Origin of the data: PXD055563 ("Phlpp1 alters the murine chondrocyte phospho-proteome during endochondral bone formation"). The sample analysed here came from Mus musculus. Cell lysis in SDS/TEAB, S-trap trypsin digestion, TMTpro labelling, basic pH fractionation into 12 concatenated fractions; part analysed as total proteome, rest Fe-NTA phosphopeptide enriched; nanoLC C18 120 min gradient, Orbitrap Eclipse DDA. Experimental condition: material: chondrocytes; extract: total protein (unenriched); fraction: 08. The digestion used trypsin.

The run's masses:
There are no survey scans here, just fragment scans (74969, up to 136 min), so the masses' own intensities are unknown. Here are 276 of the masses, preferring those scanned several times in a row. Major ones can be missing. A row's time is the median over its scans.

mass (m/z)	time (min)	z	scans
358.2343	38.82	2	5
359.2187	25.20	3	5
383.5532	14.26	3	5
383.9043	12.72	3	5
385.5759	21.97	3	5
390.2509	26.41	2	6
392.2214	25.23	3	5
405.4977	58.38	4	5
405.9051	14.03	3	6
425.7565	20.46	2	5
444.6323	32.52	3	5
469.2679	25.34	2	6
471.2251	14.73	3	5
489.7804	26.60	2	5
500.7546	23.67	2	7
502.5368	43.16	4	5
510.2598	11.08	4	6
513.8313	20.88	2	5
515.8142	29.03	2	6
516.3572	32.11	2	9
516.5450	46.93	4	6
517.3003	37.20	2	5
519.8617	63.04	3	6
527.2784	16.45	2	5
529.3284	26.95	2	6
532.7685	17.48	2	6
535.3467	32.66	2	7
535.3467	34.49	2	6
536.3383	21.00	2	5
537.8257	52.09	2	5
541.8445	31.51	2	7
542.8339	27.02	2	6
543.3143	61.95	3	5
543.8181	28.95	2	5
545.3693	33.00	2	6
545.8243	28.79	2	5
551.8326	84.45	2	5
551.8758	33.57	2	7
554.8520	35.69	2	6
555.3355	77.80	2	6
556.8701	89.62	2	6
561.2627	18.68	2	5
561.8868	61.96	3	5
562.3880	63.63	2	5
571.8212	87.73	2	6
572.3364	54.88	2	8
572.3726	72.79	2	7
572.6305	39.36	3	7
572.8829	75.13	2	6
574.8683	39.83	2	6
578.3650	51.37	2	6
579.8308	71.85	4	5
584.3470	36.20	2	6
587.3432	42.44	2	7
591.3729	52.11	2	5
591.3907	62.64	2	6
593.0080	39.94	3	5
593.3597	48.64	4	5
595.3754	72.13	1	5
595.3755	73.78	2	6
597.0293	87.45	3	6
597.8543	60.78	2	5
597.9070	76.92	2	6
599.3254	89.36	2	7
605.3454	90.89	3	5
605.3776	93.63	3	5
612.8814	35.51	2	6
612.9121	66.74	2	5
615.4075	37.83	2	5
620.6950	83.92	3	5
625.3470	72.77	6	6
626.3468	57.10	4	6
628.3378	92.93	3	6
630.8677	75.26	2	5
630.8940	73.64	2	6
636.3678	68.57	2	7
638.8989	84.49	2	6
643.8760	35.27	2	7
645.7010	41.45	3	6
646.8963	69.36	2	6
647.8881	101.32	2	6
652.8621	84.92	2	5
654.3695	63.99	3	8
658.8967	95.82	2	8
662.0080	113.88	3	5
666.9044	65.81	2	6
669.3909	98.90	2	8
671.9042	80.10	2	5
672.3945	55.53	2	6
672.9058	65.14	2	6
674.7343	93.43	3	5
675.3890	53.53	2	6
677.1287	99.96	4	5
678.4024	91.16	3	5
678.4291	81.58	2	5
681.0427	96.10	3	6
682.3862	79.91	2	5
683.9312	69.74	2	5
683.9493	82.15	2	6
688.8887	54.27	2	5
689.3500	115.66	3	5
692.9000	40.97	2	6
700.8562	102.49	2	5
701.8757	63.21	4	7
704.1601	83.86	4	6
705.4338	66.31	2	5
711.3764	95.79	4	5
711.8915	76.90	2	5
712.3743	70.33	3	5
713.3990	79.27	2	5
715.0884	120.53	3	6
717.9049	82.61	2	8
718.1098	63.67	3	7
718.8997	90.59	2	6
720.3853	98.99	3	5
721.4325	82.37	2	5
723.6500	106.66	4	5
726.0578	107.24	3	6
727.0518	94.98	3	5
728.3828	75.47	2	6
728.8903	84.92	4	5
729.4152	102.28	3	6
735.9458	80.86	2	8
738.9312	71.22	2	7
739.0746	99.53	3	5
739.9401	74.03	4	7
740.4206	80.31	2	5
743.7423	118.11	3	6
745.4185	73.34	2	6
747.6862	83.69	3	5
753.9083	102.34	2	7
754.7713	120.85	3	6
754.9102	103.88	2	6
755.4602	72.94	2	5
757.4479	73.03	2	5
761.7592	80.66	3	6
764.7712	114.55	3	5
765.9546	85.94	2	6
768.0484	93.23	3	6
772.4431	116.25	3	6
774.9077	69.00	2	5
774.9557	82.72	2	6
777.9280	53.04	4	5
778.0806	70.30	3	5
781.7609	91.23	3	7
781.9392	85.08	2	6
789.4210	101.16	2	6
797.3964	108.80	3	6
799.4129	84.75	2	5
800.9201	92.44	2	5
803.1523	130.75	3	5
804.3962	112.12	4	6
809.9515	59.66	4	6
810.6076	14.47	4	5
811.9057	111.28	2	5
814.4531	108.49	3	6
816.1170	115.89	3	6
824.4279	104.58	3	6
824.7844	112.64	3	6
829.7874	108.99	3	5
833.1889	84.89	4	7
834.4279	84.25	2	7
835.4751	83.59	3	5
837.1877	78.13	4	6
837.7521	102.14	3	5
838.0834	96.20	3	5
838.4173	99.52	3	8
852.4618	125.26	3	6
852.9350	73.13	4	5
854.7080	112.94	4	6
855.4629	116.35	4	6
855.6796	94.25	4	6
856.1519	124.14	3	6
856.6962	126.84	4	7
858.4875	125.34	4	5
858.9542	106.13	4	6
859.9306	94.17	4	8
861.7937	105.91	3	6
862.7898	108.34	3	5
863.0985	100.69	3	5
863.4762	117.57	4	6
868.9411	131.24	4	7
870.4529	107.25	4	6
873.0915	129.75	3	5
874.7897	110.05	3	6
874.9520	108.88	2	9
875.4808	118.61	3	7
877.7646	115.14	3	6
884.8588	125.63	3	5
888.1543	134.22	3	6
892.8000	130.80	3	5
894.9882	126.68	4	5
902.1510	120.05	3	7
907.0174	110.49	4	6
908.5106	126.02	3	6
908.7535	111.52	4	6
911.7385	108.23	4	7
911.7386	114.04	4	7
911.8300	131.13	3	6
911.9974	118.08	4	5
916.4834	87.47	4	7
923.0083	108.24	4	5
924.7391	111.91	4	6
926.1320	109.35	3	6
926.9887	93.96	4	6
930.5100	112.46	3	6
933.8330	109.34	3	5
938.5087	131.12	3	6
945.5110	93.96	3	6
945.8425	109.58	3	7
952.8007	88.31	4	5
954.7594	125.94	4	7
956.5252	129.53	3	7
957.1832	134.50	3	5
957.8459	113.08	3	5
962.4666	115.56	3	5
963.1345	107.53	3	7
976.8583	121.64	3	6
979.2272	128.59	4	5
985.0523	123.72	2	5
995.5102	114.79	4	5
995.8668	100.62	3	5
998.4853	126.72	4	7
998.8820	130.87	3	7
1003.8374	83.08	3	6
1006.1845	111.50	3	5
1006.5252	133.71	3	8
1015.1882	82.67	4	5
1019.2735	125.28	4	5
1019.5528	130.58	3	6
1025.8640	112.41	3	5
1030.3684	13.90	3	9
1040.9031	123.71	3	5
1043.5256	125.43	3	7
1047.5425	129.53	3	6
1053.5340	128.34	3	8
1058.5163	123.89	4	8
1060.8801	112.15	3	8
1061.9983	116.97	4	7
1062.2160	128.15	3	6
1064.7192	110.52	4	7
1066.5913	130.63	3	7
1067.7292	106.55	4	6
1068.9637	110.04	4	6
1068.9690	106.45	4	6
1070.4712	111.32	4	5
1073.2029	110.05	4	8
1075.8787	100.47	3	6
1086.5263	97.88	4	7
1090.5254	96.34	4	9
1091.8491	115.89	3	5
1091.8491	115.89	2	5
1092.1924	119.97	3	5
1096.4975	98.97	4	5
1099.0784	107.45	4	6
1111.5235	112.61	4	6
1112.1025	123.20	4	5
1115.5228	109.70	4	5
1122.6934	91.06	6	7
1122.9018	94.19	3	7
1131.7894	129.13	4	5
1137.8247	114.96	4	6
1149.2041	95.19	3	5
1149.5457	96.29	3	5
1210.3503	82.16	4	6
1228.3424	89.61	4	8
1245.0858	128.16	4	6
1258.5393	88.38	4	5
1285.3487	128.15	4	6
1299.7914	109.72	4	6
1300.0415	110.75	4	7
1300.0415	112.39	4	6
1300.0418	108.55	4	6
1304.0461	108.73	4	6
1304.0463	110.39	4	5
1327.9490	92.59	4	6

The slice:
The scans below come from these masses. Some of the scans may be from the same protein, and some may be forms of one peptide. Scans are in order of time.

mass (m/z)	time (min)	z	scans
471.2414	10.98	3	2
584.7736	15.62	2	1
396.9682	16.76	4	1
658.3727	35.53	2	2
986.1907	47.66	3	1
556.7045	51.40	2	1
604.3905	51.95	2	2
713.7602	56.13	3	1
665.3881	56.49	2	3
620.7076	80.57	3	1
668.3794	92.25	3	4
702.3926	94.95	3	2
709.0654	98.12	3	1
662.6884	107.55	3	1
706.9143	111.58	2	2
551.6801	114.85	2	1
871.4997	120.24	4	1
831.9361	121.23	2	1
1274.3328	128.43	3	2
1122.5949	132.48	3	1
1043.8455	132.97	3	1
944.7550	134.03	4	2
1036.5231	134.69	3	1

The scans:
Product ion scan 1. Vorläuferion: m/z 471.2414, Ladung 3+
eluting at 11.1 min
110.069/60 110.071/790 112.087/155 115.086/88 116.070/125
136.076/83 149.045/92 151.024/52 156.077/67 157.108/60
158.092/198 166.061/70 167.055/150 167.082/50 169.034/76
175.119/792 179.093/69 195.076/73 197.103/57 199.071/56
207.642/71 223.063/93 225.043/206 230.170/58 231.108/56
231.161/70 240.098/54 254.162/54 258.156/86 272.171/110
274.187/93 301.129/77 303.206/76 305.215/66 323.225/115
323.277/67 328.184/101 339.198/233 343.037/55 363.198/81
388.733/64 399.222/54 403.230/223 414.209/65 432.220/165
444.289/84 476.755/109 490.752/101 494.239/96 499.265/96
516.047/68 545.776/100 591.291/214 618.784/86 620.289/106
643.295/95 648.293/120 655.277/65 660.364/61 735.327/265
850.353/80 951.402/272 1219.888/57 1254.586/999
Assigned peaks:
175.119	y1 +R
432.220	y3 +QE
648.293	y5 +SE
735.327	y6 +S
850.353	y7 +N[Deamidated]
951.402	y8 +T
231.161	b1^2 +[TMTpro]-R
339.198	b3^2 +TN[Deamidated]
490.752	b6^2 +SSE
157.108	y1-H2O
158.092	y1-NH3
414.209	y3-H2O
660.364	b3-NH3
545.776	b7-H2O^2
112.087	immonium R-NH3
305.215	whole tag
Best match: [TMTpro]-RTN[Deamidated]SSEQER - firm

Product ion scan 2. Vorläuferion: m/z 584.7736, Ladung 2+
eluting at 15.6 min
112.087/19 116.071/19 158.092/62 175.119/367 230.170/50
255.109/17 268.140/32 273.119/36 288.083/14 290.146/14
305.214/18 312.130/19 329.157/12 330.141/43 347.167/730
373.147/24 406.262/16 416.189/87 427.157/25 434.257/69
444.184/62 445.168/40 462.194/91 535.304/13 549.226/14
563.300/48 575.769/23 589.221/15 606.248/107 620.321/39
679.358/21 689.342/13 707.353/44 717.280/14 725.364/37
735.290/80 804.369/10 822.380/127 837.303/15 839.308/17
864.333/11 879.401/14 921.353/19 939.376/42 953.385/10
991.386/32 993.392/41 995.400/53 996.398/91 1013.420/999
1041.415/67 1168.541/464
Assigned peaks:
175.119	y1 +R
290.146	y2 +D
347.167	y3 +G
462.194	y4 +N[Deamidated]
549.226	y5 +S
606.248	y6 +G
735.290	y7 +E
434.257	b1 +[TMTpro]-E
563.300	b2 +E
620.321	b3 +G
707.353	b4 +S
822.380	b5 +N[Deamidated]
879.401	b6 +G
158.092	y1-NH3
273.119	y2-NH3
329.157	y3-H2O
330.141	y3-NH3
444.184	y4-H2O
445.168	y4-NH3
589.221	y6-NH3
717.280	y7-H2O
689.342	b4-H2O
804.369	b5-H2O
406.262	a1
535.304	a2
679.358	a4
575.769	prec-H2O^2
1168.541	prec
288.083	internal N[Deamidated]GD
112.087	immonium R-NH3
305.214	whole tag
Best match: [TMTpro]-EEGSN[Deamidated]GDR - firm

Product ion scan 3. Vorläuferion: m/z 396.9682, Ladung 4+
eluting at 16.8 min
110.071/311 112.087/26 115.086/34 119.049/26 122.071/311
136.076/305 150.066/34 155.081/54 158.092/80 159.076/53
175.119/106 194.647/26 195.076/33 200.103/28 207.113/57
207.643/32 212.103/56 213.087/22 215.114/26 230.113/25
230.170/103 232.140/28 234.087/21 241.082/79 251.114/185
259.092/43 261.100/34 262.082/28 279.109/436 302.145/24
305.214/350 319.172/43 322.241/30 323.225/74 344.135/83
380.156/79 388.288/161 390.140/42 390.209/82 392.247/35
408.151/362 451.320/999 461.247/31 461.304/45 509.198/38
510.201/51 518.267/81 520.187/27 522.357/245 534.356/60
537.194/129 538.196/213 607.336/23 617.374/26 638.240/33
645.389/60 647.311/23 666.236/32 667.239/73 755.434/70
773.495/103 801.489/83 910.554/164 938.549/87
Assigned peaks:
175.119	y1 +R
232.140	y2 +G
319.172	y3 +S
390.209	y4 +A
461.247	y5 +A
518.267	y6 +G
647.311	y7 +E
801.489	b5
938.549	b6 +H
158.092	y1-NH3
215.114	y2-NH3
302.145	y3-NH3
392.247	b5-H2O^2
773.495	a5
910.554	a6
110.071	immonium H
112.087	immonium R-NH3
305.214	whole tag
Best match: [TMTpro]-VRPSGHEGAASGR - firm

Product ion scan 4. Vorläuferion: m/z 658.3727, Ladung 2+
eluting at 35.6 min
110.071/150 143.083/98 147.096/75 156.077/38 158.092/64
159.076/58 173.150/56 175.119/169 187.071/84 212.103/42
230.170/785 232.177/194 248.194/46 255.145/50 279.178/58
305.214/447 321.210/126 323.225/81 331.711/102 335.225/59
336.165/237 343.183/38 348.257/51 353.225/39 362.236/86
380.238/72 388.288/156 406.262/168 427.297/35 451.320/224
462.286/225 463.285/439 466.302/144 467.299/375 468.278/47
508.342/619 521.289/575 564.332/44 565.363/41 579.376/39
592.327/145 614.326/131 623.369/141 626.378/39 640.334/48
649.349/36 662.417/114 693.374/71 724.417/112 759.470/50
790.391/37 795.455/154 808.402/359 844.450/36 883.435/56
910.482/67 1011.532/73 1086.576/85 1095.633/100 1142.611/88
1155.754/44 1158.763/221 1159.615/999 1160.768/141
Assigned peaks:
451.320	y1 +K[TMTpro]
508.342	y2 +G
623.369	y3 +D
724.417	y4 +T
795.455	y5 +A
910.482	y6 +D
406.262	b1 +[TMTpro]-T
521.289	b2 +D
592.327	b3 +A
693.374	b4 +T
808.402	b5 +D
790.391	b5-H2O
564.332	a3
305.214	whole tag
Best match: [TMTpro]-TDATDGK[TMTpro] - firm

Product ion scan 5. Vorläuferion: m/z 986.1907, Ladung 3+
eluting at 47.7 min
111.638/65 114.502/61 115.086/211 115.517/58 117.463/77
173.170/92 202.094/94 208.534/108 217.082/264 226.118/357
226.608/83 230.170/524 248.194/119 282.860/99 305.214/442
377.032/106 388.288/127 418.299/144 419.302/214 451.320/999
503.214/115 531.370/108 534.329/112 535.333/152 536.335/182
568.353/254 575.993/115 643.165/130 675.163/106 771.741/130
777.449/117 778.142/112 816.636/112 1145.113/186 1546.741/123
Assigned peaks: none made
Best match: no reliable match

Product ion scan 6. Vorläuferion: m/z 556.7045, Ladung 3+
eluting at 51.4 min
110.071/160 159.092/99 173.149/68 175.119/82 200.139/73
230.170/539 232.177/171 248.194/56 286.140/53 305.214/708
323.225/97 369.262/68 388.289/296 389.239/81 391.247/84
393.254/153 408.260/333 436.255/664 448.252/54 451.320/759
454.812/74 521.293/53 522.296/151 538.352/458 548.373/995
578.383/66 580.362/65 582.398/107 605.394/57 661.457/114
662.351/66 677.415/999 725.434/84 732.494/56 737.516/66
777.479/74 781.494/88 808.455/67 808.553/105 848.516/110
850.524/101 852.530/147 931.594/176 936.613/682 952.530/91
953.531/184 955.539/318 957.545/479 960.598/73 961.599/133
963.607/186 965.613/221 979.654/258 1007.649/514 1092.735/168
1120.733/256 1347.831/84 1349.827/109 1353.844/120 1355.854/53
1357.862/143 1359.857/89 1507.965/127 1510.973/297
Assigned peaks:
451.320	y1 +K[TMTpro]
548.373	y2 +P
661.457	y3 +L
732.494	y4 +A
931.594	y6 +AQ
737.516	b1 +[TMTpro]-K[TMTpro]
369.262	b1^2
808.553	b2 +A
936.613	b3 +Q
1007.649	b4 +A
1120.733	b5 +L
979.654	a4
1092.735	a5
305.214	whole tag
Best match: [TMTpro]-K[TMTpro]AQALPK[TMTpro] - firm

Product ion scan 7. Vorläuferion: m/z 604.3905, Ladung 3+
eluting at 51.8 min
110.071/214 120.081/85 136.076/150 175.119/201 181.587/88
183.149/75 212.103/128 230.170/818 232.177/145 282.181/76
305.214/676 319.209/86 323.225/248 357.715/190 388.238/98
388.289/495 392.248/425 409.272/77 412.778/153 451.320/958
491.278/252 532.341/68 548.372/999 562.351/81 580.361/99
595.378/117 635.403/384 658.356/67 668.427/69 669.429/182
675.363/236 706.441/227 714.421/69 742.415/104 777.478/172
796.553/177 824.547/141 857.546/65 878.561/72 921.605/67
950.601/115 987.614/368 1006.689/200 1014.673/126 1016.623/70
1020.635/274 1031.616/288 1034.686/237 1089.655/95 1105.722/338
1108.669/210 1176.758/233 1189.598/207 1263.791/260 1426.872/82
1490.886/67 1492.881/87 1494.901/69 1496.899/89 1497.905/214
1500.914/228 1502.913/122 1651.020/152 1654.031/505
Assigned peaks:
451.320	y1 +K[TMTpro]
548.372	y2 +P
635.403	y3 +S
706.441	y4 +A
777.478	y5 +A
987.614	y7 +PL
392.248	b1 +[TMTpro]-S
824.547	b2 +K[TMTpro]
412.778	b2^2
921.605	b3 +P
1034.686	b4 +L
1105.722	b5 +A
1176.758	b6 +A
1263.791	b7 +S
796.553	a2
1006.689	a4
282.181	internal PLA
305.214	whole tag
Best match: [TMTpro]-SK[TMTpro]PLAASPK[TMTpro] - firm

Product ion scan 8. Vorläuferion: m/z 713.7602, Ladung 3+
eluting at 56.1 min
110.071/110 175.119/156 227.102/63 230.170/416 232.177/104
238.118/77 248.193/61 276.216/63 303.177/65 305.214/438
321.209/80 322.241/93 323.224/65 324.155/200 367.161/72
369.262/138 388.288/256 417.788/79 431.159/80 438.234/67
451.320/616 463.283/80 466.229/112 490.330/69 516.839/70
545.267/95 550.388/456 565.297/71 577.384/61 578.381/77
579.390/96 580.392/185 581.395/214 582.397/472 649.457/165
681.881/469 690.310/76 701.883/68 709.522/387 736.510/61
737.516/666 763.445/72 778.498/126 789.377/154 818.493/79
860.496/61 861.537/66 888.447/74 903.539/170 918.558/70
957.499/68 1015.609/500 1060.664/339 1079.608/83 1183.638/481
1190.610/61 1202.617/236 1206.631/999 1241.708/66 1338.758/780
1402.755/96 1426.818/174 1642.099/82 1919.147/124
Assigned peaks:
451.320	y1 +K[TMTpro]
550.388	y2 +V
649.457	y3 +V
778.498	y4 +E
1079.608	y7 +PGM[Oxidation]
1402.755	y10 +PPE
701.883	y10^2
737.516	b1 +[TMTpro]-K[TMTpro]
369.262	b1^2
417.788	b2^2 +P
1060.664	b4 +PE
861.537	y5-CH4SO
918.558	y6-CH4SO
1015.609	y7-CH4SO
1241.708	y9-CH4SO
1338.758	y10-CH4SO
1426.818	b8-CH4SO
709.522	a1
324.155	internal PPE
431.159	internal EPGM[Oxidation]
305.214	whole tag
Best match: [TMTpro]-K[TMTpro]PPEPGM[Oxidation]EVVK[TMTpro] - firm

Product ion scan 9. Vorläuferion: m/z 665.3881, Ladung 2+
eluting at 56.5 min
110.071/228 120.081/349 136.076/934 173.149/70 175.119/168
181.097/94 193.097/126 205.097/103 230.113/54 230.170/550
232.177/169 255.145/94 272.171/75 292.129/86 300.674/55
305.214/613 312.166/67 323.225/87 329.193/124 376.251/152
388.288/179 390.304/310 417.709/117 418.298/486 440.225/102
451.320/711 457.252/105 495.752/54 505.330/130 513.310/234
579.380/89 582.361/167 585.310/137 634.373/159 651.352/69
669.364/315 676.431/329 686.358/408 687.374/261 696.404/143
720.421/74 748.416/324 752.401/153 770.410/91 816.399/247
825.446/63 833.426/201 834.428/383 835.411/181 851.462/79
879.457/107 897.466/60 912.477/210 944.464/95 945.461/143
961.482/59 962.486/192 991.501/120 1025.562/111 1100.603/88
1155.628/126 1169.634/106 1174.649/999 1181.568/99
Assigned peaks: none made
Best match: none found

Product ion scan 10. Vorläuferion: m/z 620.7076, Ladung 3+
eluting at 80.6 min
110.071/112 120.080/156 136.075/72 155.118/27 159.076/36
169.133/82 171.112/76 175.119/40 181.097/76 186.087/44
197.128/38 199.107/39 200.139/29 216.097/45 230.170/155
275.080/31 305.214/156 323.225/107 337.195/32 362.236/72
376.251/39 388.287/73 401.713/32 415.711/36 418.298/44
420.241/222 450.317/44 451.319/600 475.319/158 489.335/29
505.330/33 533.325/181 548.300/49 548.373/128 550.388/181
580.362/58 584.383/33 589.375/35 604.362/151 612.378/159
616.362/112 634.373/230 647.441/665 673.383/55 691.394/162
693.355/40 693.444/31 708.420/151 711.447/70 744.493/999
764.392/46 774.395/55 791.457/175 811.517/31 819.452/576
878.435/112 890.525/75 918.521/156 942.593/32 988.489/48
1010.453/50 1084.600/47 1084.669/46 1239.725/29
Assigned peaks:
451.319	y1 +K[TMTpro]
550.388	y2 +V
647.441	y3 +P
744.493	y4 +P
942.593	y6 +PT
420.241	b1 +[TMTpro]-D
533.325	b2 +L
634.373	b3 +T
691.394	b4 +G
819.452	b5 +Q
918.521	b6 +V
616.362	b3-H2O
673.383	b4-H2O
505.330	a2
791.457	a5
890.525	a6
159.076	internal TG
169.133	internal VP-CO
171.112	internal PT-CO
181.097	internal PT-H2O
186.087	internal GQ
197.128	internal VP
199.107	internal PT
305.214	whole tag
Best match: [TMTpro]-DLTGQVPTPPVK[TMTpro] - firm

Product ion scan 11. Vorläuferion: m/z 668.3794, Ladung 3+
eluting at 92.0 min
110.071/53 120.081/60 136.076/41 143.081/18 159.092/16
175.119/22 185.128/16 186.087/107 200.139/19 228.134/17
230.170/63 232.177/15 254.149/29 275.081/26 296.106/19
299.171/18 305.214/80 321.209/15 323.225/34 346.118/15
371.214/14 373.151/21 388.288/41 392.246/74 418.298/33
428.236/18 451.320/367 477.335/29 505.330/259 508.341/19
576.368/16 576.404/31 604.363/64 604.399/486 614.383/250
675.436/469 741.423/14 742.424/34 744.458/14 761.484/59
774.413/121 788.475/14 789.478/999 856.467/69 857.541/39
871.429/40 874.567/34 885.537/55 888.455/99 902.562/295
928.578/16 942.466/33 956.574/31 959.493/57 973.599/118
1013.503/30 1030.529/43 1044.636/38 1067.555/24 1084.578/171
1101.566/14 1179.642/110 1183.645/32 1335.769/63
Assigned peaks:
451.320	y1 +K[TMTpro]
614.383	y2 +Y
774.413	y3 +C[Carbamidomethyl]
888.455	y4 +N
959.493	y5 +A
1030.529	y6 +A
1101.566	y7 +A
392.246	b1 +[TMTpro]-S
505.330	b2 +L
604.399	b3 +V
675.436	b4 +A
789.478	b5 +N
902.562	b6 +L
973.599	b7 +A
1044.636	b8 +A
871.429	y4-NH3
942.466	y5-NH3
1013.503	y6-NH3
885.537	b6-NH3
956.574	b7-NH3
477.335	a2
576.404	a3
761.484	a5
874.567	a6
143.081	internal AA
185.128	internal LA
186.087	internal AN
200.139	internal NL-CO
228.134	internal NL
275.081	internal NC[Carbamidomethyl]
299.171	internal ANL
346.118	internal ANC[Carbamidomethyl]
136.076	immonium Y
305.214	whole tag
Best match: [TMTpro]-SLVANLAAANC[Carbamidomethyl]YK[TMTpro] - firm

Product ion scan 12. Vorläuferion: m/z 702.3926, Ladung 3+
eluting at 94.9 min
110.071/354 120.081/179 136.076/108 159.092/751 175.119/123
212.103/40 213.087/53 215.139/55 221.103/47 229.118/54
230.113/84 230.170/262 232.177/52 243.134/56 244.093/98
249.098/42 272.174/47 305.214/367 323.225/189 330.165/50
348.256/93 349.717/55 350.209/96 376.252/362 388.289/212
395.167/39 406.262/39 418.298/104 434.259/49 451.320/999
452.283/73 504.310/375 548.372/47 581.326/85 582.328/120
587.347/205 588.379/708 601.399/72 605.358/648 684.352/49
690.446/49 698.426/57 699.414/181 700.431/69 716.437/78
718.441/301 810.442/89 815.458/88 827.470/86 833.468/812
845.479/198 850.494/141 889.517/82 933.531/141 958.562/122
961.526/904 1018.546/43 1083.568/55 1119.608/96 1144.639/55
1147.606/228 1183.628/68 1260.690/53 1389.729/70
Assigned peaks:
451.320	y1 +K[TMTpro]
588.379	y2 +H
716.437	y3 +Q
845.479	y4 +E
958.562	y5 +L
1144.639	y6 +W
376.252	b1 +[TMTpro]-A
504.310	b2 +Q
605.358	b3 +T
718.441	b4 +L
833.468	b5 +D
961.526	b6 +Q
1147.606	b7 +W
1260.690	b8 +L
1389.729	b9 +E
698.426	y3-H2O
699.414	y3-NH3
350.209	y3-NH3^2
827.470	y4-H2O
587.347	b3-H2O
700.431	b4-H2O
815.458	b5-H2O
348.256	a1
690.446	a4
933.531	a6
1119.608	a7
212.103	internal QT-H2O
215.139	internal TL
229.118	internal LD
230.113	internal QT
243.134	internal LE
244.093	internal DQ
330.165	internal TLD
395.167	internal EQH
110.071	immonium H
159.092	immonium W
305.214	whole tag
Best match: [TMTpro]-AQTLDQWLEQHK[TMTpro] - firm

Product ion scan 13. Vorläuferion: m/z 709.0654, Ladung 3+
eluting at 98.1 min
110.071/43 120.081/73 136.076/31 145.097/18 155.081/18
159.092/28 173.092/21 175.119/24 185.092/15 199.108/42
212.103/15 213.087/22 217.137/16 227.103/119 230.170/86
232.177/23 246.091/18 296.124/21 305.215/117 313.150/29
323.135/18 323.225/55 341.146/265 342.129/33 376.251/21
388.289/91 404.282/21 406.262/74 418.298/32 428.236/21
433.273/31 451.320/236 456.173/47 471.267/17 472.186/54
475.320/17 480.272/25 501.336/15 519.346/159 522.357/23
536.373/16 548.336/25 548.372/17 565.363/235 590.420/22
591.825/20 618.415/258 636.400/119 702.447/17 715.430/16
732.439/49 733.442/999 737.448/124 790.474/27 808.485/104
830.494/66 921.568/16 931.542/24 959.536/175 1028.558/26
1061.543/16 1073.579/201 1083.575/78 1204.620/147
Assigned peaks:
451.320	y1 +K[TMTpro]
565.363	y2 +N
636.400	y3 +A
737.448	y4 +T
808.485	y5 +A
921.568	y6 +L
406.262	b1 +[TMTpro]-T
519.346	b2 +L
618.415	b3 +V
733.442	b4 +D
830.494	b5 +P
959.536	b6 +E
1073.579	b7 +N
1204.620	b8 +M
548.336	y2-NH3
790.474	y5-H2O
501.336	b2-H2O
715.430	b4-H2O
590.420	a3
931.542	a6
145.097	internal AT-CO
155.081	internal AT-H2O
173.092	internal AT
185.092	internal DP-CO
199.108	internal PE-CO
213.087	internal DP
227.103	internal PE
246.091	internal NM
323.135	internal PEN-H2O
341.146	internal PEN
342.129	internal DPE
456.173	internal DPEN
472.186	internal PENM
305.215	whole tag
Best match: [TMTpro]-TLVDPENMLATANK[TMTpro] - firm

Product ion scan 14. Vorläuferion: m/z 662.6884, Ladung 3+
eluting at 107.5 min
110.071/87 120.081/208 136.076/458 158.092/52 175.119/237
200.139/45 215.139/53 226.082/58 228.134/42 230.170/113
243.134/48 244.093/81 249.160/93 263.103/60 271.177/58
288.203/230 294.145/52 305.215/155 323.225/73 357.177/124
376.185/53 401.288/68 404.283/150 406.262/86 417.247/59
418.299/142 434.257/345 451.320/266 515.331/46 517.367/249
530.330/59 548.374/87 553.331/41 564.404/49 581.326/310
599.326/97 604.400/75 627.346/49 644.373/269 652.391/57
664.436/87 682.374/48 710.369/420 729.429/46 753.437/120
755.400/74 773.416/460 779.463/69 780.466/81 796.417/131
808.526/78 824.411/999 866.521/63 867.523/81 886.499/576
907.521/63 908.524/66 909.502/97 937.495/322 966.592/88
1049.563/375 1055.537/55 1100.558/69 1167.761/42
Assigned peaks:
175.119	y1 +R
288.203	y2 +L
417.247	y3 +E
530.330	y4 +L
644.373	y5 +N
773.416	y6 +E
886.499	y7 +I
1049.563	y8 +Y
434.257	b1 +[TMTpro]-E
581.326	b2 +F
710.369	b3 +E
824.411	b4 +N
937.495	b5 +L
1100.558	b6 +Y
158.092	y1-NH3
271.177	y2-NH3
627.346	y5-NH3
755.400	y6-H2O
406.262	a1
553.331	a2
682.374	a3
796.417	a4
909.502	a5
200.139	internal NL-CO
215.139	internal IE-CO
226.082	internal EN-H2O
228.134	internal NL
243.134	internal IE
244.093	internal EN
357.177	internal ENL
120.081	immonium F
136.076	immonium Y
305.215	whole tag
Best match: [TMTpro]-EFENLYIENLELR - firm

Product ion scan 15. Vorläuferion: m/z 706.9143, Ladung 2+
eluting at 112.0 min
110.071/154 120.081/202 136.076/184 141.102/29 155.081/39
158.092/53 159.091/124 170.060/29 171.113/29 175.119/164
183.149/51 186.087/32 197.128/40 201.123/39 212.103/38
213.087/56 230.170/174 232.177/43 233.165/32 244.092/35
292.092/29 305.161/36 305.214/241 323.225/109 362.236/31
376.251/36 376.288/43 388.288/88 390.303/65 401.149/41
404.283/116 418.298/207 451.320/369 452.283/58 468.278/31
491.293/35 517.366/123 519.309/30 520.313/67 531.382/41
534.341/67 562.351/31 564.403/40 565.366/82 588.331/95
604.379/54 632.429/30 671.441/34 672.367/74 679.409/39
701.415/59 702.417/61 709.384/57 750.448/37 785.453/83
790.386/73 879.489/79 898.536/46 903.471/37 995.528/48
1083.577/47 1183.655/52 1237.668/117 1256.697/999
Assigned peaks:
175.119	y1 +R
534.341	y4 +VLF
995.528	y8
418.298	b1 +[TMTpro]-I
565.366	b2 +F
679.409	b3 +N
750.448	b4 +A
879.489	b5 +E
158.092	y1-NH3
305.161	y2-NH3
390.303	a1
120.081	immonium F
305.214	whole tag
Best match: [TMTpro]-IFNAEVLFR - firm

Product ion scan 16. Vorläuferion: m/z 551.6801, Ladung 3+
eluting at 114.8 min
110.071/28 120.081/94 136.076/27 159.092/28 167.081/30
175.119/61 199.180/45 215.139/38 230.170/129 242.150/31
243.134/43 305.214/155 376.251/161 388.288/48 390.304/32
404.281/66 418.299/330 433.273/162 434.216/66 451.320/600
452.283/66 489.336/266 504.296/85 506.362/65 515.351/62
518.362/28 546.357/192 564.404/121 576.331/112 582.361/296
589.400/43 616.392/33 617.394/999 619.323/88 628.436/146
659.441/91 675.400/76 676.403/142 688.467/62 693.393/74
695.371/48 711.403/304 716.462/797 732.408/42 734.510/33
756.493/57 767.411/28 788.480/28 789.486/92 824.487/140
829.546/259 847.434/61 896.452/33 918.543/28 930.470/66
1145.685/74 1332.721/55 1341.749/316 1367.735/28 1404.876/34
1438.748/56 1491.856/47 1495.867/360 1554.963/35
Assigned peaks:
451.320	y1 +K[TMTpro]
582.361	y2 +M
711.403	y3 +E
824.487	y4 +I
376.251	b1 +[TMTpro]-A
489.336	b2 +L
617.394	b3 +Q
716.462	b4 +V
829.546	b5 +L
693.393	y3-H2O
589.400	a3
688.467	a4
215.139	internal IE-CO
242.150	internal LQ
243.134	internal IE
305.214	whole tag
Best match: [TMTpro]-ALQVLIEMK[TMTpro] - firm

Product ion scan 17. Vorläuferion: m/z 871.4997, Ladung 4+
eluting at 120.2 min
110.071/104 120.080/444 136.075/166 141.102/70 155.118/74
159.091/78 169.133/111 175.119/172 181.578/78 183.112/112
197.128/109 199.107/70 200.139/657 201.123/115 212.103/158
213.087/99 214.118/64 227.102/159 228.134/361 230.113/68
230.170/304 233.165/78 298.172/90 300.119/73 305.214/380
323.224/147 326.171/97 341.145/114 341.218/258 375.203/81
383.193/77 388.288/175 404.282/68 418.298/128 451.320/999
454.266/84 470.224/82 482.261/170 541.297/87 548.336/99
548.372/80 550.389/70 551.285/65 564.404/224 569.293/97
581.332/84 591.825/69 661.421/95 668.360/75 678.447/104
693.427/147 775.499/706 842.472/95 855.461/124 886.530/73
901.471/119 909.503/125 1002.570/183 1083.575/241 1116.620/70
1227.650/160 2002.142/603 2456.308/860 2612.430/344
Assigned peaks:
451.320	y1 +K[TMTpro]
564.404	y2 +I
678.447	y3 +N
775.499	y4 +P
1116.620	y7 +DPE
2002.142	y12
228.134	b2 +NL
341.218	b3 +I
909.503	b9
661.421	y3-NH3
886.530	y5-H2O
200.139	a2
169.133	internal VP-CO
183.112	internal IS-H2O
197.128	internal VP
199.107	internal PE-CO
201.123	internal IS
212.103	internal PN
213.087	internal PD
214.118	internal NV
227.102	internal PE
300.119	internal SPD
326.171	internal PDL
341.145	internal PEN
375.203	internal FLN
383.193	internal PDLG
482.261	internal PDLGV
548.336	internal K[TMTpro]D
551.285	internal PEPNI
581.332	internal PDLGVV
120.080	immonium F
305.214	whole tag
Best match: NLISPDLGVVFLNVPENLK[TMTpro]DPEPNIK[TMTpro] - good

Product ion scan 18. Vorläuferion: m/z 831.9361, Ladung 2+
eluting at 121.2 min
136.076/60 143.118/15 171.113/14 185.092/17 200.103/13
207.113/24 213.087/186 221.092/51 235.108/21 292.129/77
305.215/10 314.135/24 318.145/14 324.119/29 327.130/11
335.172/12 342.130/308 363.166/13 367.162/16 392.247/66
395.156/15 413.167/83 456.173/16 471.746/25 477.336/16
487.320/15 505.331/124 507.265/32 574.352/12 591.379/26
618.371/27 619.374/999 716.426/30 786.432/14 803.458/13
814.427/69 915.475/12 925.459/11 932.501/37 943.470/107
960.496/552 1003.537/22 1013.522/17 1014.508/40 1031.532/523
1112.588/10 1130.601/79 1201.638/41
Assigned peaks: none made
Best match: unassigned

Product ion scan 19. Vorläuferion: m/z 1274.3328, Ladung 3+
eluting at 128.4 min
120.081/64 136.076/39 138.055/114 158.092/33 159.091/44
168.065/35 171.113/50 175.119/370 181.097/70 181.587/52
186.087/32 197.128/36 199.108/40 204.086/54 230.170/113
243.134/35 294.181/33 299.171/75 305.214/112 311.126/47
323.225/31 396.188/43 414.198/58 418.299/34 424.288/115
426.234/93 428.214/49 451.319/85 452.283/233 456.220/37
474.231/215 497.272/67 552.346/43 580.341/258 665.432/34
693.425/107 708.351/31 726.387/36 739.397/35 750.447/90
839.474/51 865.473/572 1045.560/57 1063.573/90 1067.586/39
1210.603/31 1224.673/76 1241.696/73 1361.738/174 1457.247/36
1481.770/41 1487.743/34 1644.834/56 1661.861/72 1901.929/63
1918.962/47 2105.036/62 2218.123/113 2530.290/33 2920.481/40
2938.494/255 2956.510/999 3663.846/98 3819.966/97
Assigned peaks:
175.119	y1 +R
474.231	y4 +PSD
1241.696	y11
1661.861	y14 +YQE
1918.962	y17 +GAE
2105.036	y18 +W
2218.123	y19 +I
2956.510	y26
452.283	b1 +[TMTpro]-F
580.341	b2 +Q
693.425	b3 +L
750.447	b4 +G
865.473	b5 +D
1063.573	b7 +PT
1361.738	b10 +LNA
158.092	y1-NH3
456.220	y4-H2O
726.387	y6-NH3
839.474	y7-NH3
1224.673	y11-NH3
1481.770	y13-NH3
1644.834	y14-NH3
1901.929	y17-NH3
2938.494	y26-H2O
1045.560	b7-H2O
424.288	a1
552.346	a2
665.432	a3
171.113	internal LG
181.097	internal PT-H2O
186.087	internal NA
199.108	internal PT
243.134	internal LE
299.171	internal QLG
414.198	internal QLGD
426.234	internal PTLN
428.214	internal NALE
497.272	internal PTLNA
120.081	immonium F
136.076	immonium Y
159.091	immonium W
305.214	whole tag
Best match: [TMTpro]-FQLGDPTLNALEIWGAEYQESNALLLRPSDR - good

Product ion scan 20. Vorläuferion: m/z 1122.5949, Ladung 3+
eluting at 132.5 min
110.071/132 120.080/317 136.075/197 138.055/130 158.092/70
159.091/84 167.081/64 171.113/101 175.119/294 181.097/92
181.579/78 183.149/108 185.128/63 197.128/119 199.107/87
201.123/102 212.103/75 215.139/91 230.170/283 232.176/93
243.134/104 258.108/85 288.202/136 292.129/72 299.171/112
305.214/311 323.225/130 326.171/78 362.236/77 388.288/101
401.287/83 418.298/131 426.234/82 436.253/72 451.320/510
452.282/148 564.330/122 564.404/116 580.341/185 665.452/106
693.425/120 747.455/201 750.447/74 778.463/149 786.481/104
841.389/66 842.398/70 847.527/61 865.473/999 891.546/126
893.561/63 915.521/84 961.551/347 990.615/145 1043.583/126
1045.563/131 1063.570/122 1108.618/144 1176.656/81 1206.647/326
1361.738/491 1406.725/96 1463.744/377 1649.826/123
Against scan 19, this peptide measures about 455.21 Da lighter. The peaks in common include that scan's b1, b2, b3, b4, b5, b7, b10 and y1. Moved by the same mass: scan 19's y11 to 786.481 (y7 here), y14 to 1206.647 (y10 here), y17 to 1463.744 (y13 here), y18 to 1649.826 (y14 here).
Assigned peaks:
175.119	y1 +R
288.202	y2 +L
401.287	y3 +L
786.481	y7
915.521	y8 +E
1043.583	y9 +Q
1206.647	y10 +Y
1406.725	y12 +AE
1463.744	y13 +G
1649.826	y14 +W
452.282	b1 +[TMTpro]-F
580.341	b2 +Q
693.425	b3 +L
750.447	b4 +G
865.473	b5 +D
1063.570	b7 +PT
1176.656	b8 +L
1361.738	b10 +NA
158.092	y1-NH3
1045.563	b7-H2O
171.113	internal LG
181.097	internal PT-H2O
185.128	internal AL
197.128	internal TL-H2O
199.107	internal PT
215.139	internal TL
243.134	internal LE
258.108	internal QE
292.129	internal YQ
299.171	internal QLG
426.234	internal PTLN
120.080	immonium F
136.075	immonium Y
159.091	immonium W
305.214	whole tag
Best match: [TMTpro]-FQLGDPTLNALEIWGAEYQESNALLLR - firm

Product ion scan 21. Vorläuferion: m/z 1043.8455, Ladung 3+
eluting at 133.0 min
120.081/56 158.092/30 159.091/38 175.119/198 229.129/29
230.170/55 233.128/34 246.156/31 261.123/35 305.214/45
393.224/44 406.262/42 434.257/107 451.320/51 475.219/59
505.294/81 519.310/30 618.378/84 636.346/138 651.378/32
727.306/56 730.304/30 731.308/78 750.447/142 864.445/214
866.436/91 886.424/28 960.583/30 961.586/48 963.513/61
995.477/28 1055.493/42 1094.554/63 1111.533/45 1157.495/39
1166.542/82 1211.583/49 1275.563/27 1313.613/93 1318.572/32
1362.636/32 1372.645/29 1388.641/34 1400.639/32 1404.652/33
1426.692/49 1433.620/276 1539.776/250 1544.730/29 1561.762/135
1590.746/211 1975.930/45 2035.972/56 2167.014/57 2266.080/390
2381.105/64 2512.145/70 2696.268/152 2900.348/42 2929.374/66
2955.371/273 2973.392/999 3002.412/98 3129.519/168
Assigned peaks:
175.119	y1 +R
246.156	y2 +A
393.224	y3 +F
636.346	y6 +AAT
866.436	y8 +TE
995.477	y9 +E
1166.542	y11 +GN
1313.613	y12 +F
1426.692	y13 +L
1539.776	y14 +I
2035.972	y18
2167.014	y19 +M
2266.080	y20 +V
2381.105	y21 +D
2512.145	y22 +M
2696.268	y24 +AL
434.257	b1 +[TMTpro]-E
505.294	b2 +A
618.378	b3 +L
864.445	b5 +MD
963.513	b6 +V
1094.554	b7 +M
1590.746	b11
158.092	y1-NH3
229.129	y2-NH3
406.262	a1
3129.519	prec
233.128	internal PY-CO
261.123	internal PY
120.081	immonium F
305.214	whole tag
Best match: [TMTpro]-EALMDVMPYVDILFGNETEAATFAR with a sodium ion in place of a proton (+21.982 Da) (unlocalised) - good

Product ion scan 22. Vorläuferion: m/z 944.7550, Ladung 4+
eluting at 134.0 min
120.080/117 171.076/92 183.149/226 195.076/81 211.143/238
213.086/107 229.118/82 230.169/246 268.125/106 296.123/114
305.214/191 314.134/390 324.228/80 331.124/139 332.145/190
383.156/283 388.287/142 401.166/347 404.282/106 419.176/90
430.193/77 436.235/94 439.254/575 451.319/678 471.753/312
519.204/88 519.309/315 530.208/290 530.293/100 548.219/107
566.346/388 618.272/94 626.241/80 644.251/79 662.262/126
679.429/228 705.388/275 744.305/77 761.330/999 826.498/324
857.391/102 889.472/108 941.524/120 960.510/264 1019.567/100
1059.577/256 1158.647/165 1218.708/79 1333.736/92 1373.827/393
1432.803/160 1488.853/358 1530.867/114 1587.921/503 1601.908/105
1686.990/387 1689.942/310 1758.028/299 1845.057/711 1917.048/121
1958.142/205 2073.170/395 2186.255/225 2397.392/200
Assigned peaks:
451.319	y1 +K[TMTpro]
566.346	y2 +D
679.429	y3 +L
826.498	y4 +F
941.524	y5 +D
1373.827	y6 +K[TMTpro]
1488.853	y7 +D
1587.921	y8 +V
1686.990	y9 +V
1758.028	y10 +A
1845.057	y11 +S
1958.142	y12 +I
2073.170	y13 +D
2186.255	y14 +L
332.145	b3 +[Acetyl]-TST
419.176	b4 +S
548.219	b5 +E
662.262	b6 +N
761.330	b7 +V
213.086	b2-H2O
314.134	b3-H2O
401.166	b4-H2O
530.208	b5-H2O
644.251	b6-H2O
744.305	b7-NH3
857.391	b8-NH3
183.149	internal PL-CO
211.143	internal PL
229.118	internal LD
324.228	internal PLL
331.124	internal SEN
430.193	internal SENV
439.254	internal PLLD
120.080	immonium F
305.214	whole tag
Best match: [Acetyl]-TSTSENVLFGMGNPLLDISAVVDK[TMTpro]DFLDK[TMTpro] - firm

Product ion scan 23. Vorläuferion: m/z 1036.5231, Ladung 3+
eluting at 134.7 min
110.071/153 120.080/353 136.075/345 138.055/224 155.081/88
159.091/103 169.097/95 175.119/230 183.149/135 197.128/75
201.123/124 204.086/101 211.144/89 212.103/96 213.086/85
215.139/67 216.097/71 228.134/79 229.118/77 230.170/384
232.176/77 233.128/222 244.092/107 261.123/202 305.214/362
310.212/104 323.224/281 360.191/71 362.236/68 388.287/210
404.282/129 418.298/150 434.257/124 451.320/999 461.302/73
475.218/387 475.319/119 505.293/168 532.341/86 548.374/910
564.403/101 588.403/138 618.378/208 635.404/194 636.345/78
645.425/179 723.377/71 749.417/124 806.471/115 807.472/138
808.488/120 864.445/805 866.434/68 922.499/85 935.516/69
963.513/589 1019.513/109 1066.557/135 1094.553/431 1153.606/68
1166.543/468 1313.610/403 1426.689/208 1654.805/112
Against scan 21, the neutral mass is about 21.97 Da lighter. The peaks in common include that scan's b6, b7, y1, y6, y8, y11, y12 and y13.
Assigned peaks:
175.119	y1 +R
636.345	y6
866.434	y8 +TE
1166.543	y11 +GNE
1313.610	y12 +F
1426.689	y13 +L
1654.805	y15 +DI
434.257	b1 +[TMTpro]-E
505.293	b2 +A
618.378	b3 +L
749.417	b4 +M
864.445	b5 +D
963.513	b6 +V
1094.553	b7 +M
935.516	a6
1066.557	a7
360.191	internal PYV
475.218	internal PYVD
120.080	immonium F
136.075	immonium Y
305.214	whole tag
Best match: [TMTpro]-EALMDVMPYVDILFGNETEAATFAR - good

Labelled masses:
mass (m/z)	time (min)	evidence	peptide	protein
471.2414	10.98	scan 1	[TMTpro]-RTN[Deamidated]SSEQER	Wdr37
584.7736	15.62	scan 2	[TMTpro]-EEGSN[Deamidated]GDR	Pfas
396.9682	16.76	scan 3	[TMTpro]-VRPSGHEGAASGR	Pfas
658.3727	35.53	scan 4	[TMTpro]-TDATDGK[TMTpro]	Map1b
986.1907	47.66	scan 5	no label	-
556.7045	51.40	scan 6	[TMTpro]-K[TMTpro]AQALPK[TMTpro]	Adk
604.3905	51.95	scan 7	[TMTpro]-SK[TMTpro]PLAASPK[TMTpro]	Map1b
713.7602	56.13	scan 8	[TMTpro]-K[TMTpro]PPEPGM[Oxidation]EVVK[TMTpro]	Pfas
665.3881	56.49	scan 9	no label	-
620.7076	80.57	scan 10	[TMTpro]-DLTGQVPTPPVK[TMTpro]	Map1b
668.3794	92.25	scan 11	[TMTpro]-SLVANLAAANC[Carbamidomethyl]YK[TMTpro]	Adk
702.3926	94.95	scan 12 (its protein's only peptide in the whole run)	[TMTpro]-AQTLDQWLEQHK[TMTpro]	Nmral1 (rests on one peptide)
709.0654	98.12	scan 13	[TMTpro]-TLVDPENMLATANK[TMTpro]	Ppp4r3a
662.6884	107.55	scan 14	[TMTpro]-EFENLYIENLELR	Wdr37
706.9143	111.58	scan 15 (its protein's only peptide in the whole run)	[TMTpro]-IFNAEVLFR	Drg2 (rests on one peptide)
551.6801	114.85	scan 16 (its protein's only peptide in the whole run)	[TMTpro]-ALQVLIEMK[TMTpro]	Ptcd2 (rests on one peptide)
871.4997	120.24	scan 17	NLISPDLGVVFLNVPENLK[TMTpro]DPEPNIK[TMTpro]	Map1b
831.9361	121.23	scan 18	no label	-
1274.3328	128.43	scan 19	[TMTpro]-FQLGDPTLNALEIWGAEYQESNALLLRPSDR	Pfas
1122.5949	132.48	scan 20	[TMTpro]-FQLGDPTLNALEIWGAEYQESNALLLR	Pfas
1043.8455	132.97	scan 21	[TMTpro]-EALMDVMPYVDILFGNETEAATFAR + a sodium ion in place of a proton (+21.982 Da) (site open)	Adk
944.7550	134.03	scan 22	[Acetyl]-TSTSENVLFGMGNPLLDISAVVDK[TMTpro]DFLDK[TMTpro]	a variant or close relative of Adk
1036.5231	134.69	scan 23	[TMTpro]-EALMDVMPYVDILFGNETEAATFAR	Adk

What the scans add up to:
- Scans 1 and 14: 2 peptides of WD repeat-containing protein 37 (Wdr37, Q8CBE3). These scans cover residues 27-35 and 68-80 of its 496 residues.
- Scans 2, 3, 8, 19 and 20: 5 peptides of Phosphoribosylformylglycinamidine synthase (Pfas, Q5SUR0). These scans cover residues 9-21, 441-451, 542-572 and 1069-1076 of its 1337 residues.
- Scans 4, 7, 10 and 17: 4 peptides of Microtubule-associated protein 1B (Map1b, P14873). These scans cover residues 348-373, 520-531, 1188-1194 and 2261-2269 of its 2464 residues.
- Scans 6, 11, 21, 22 and 23: 4 peptides of Adenosine kinase (Adk, P55264) or of its close relatives.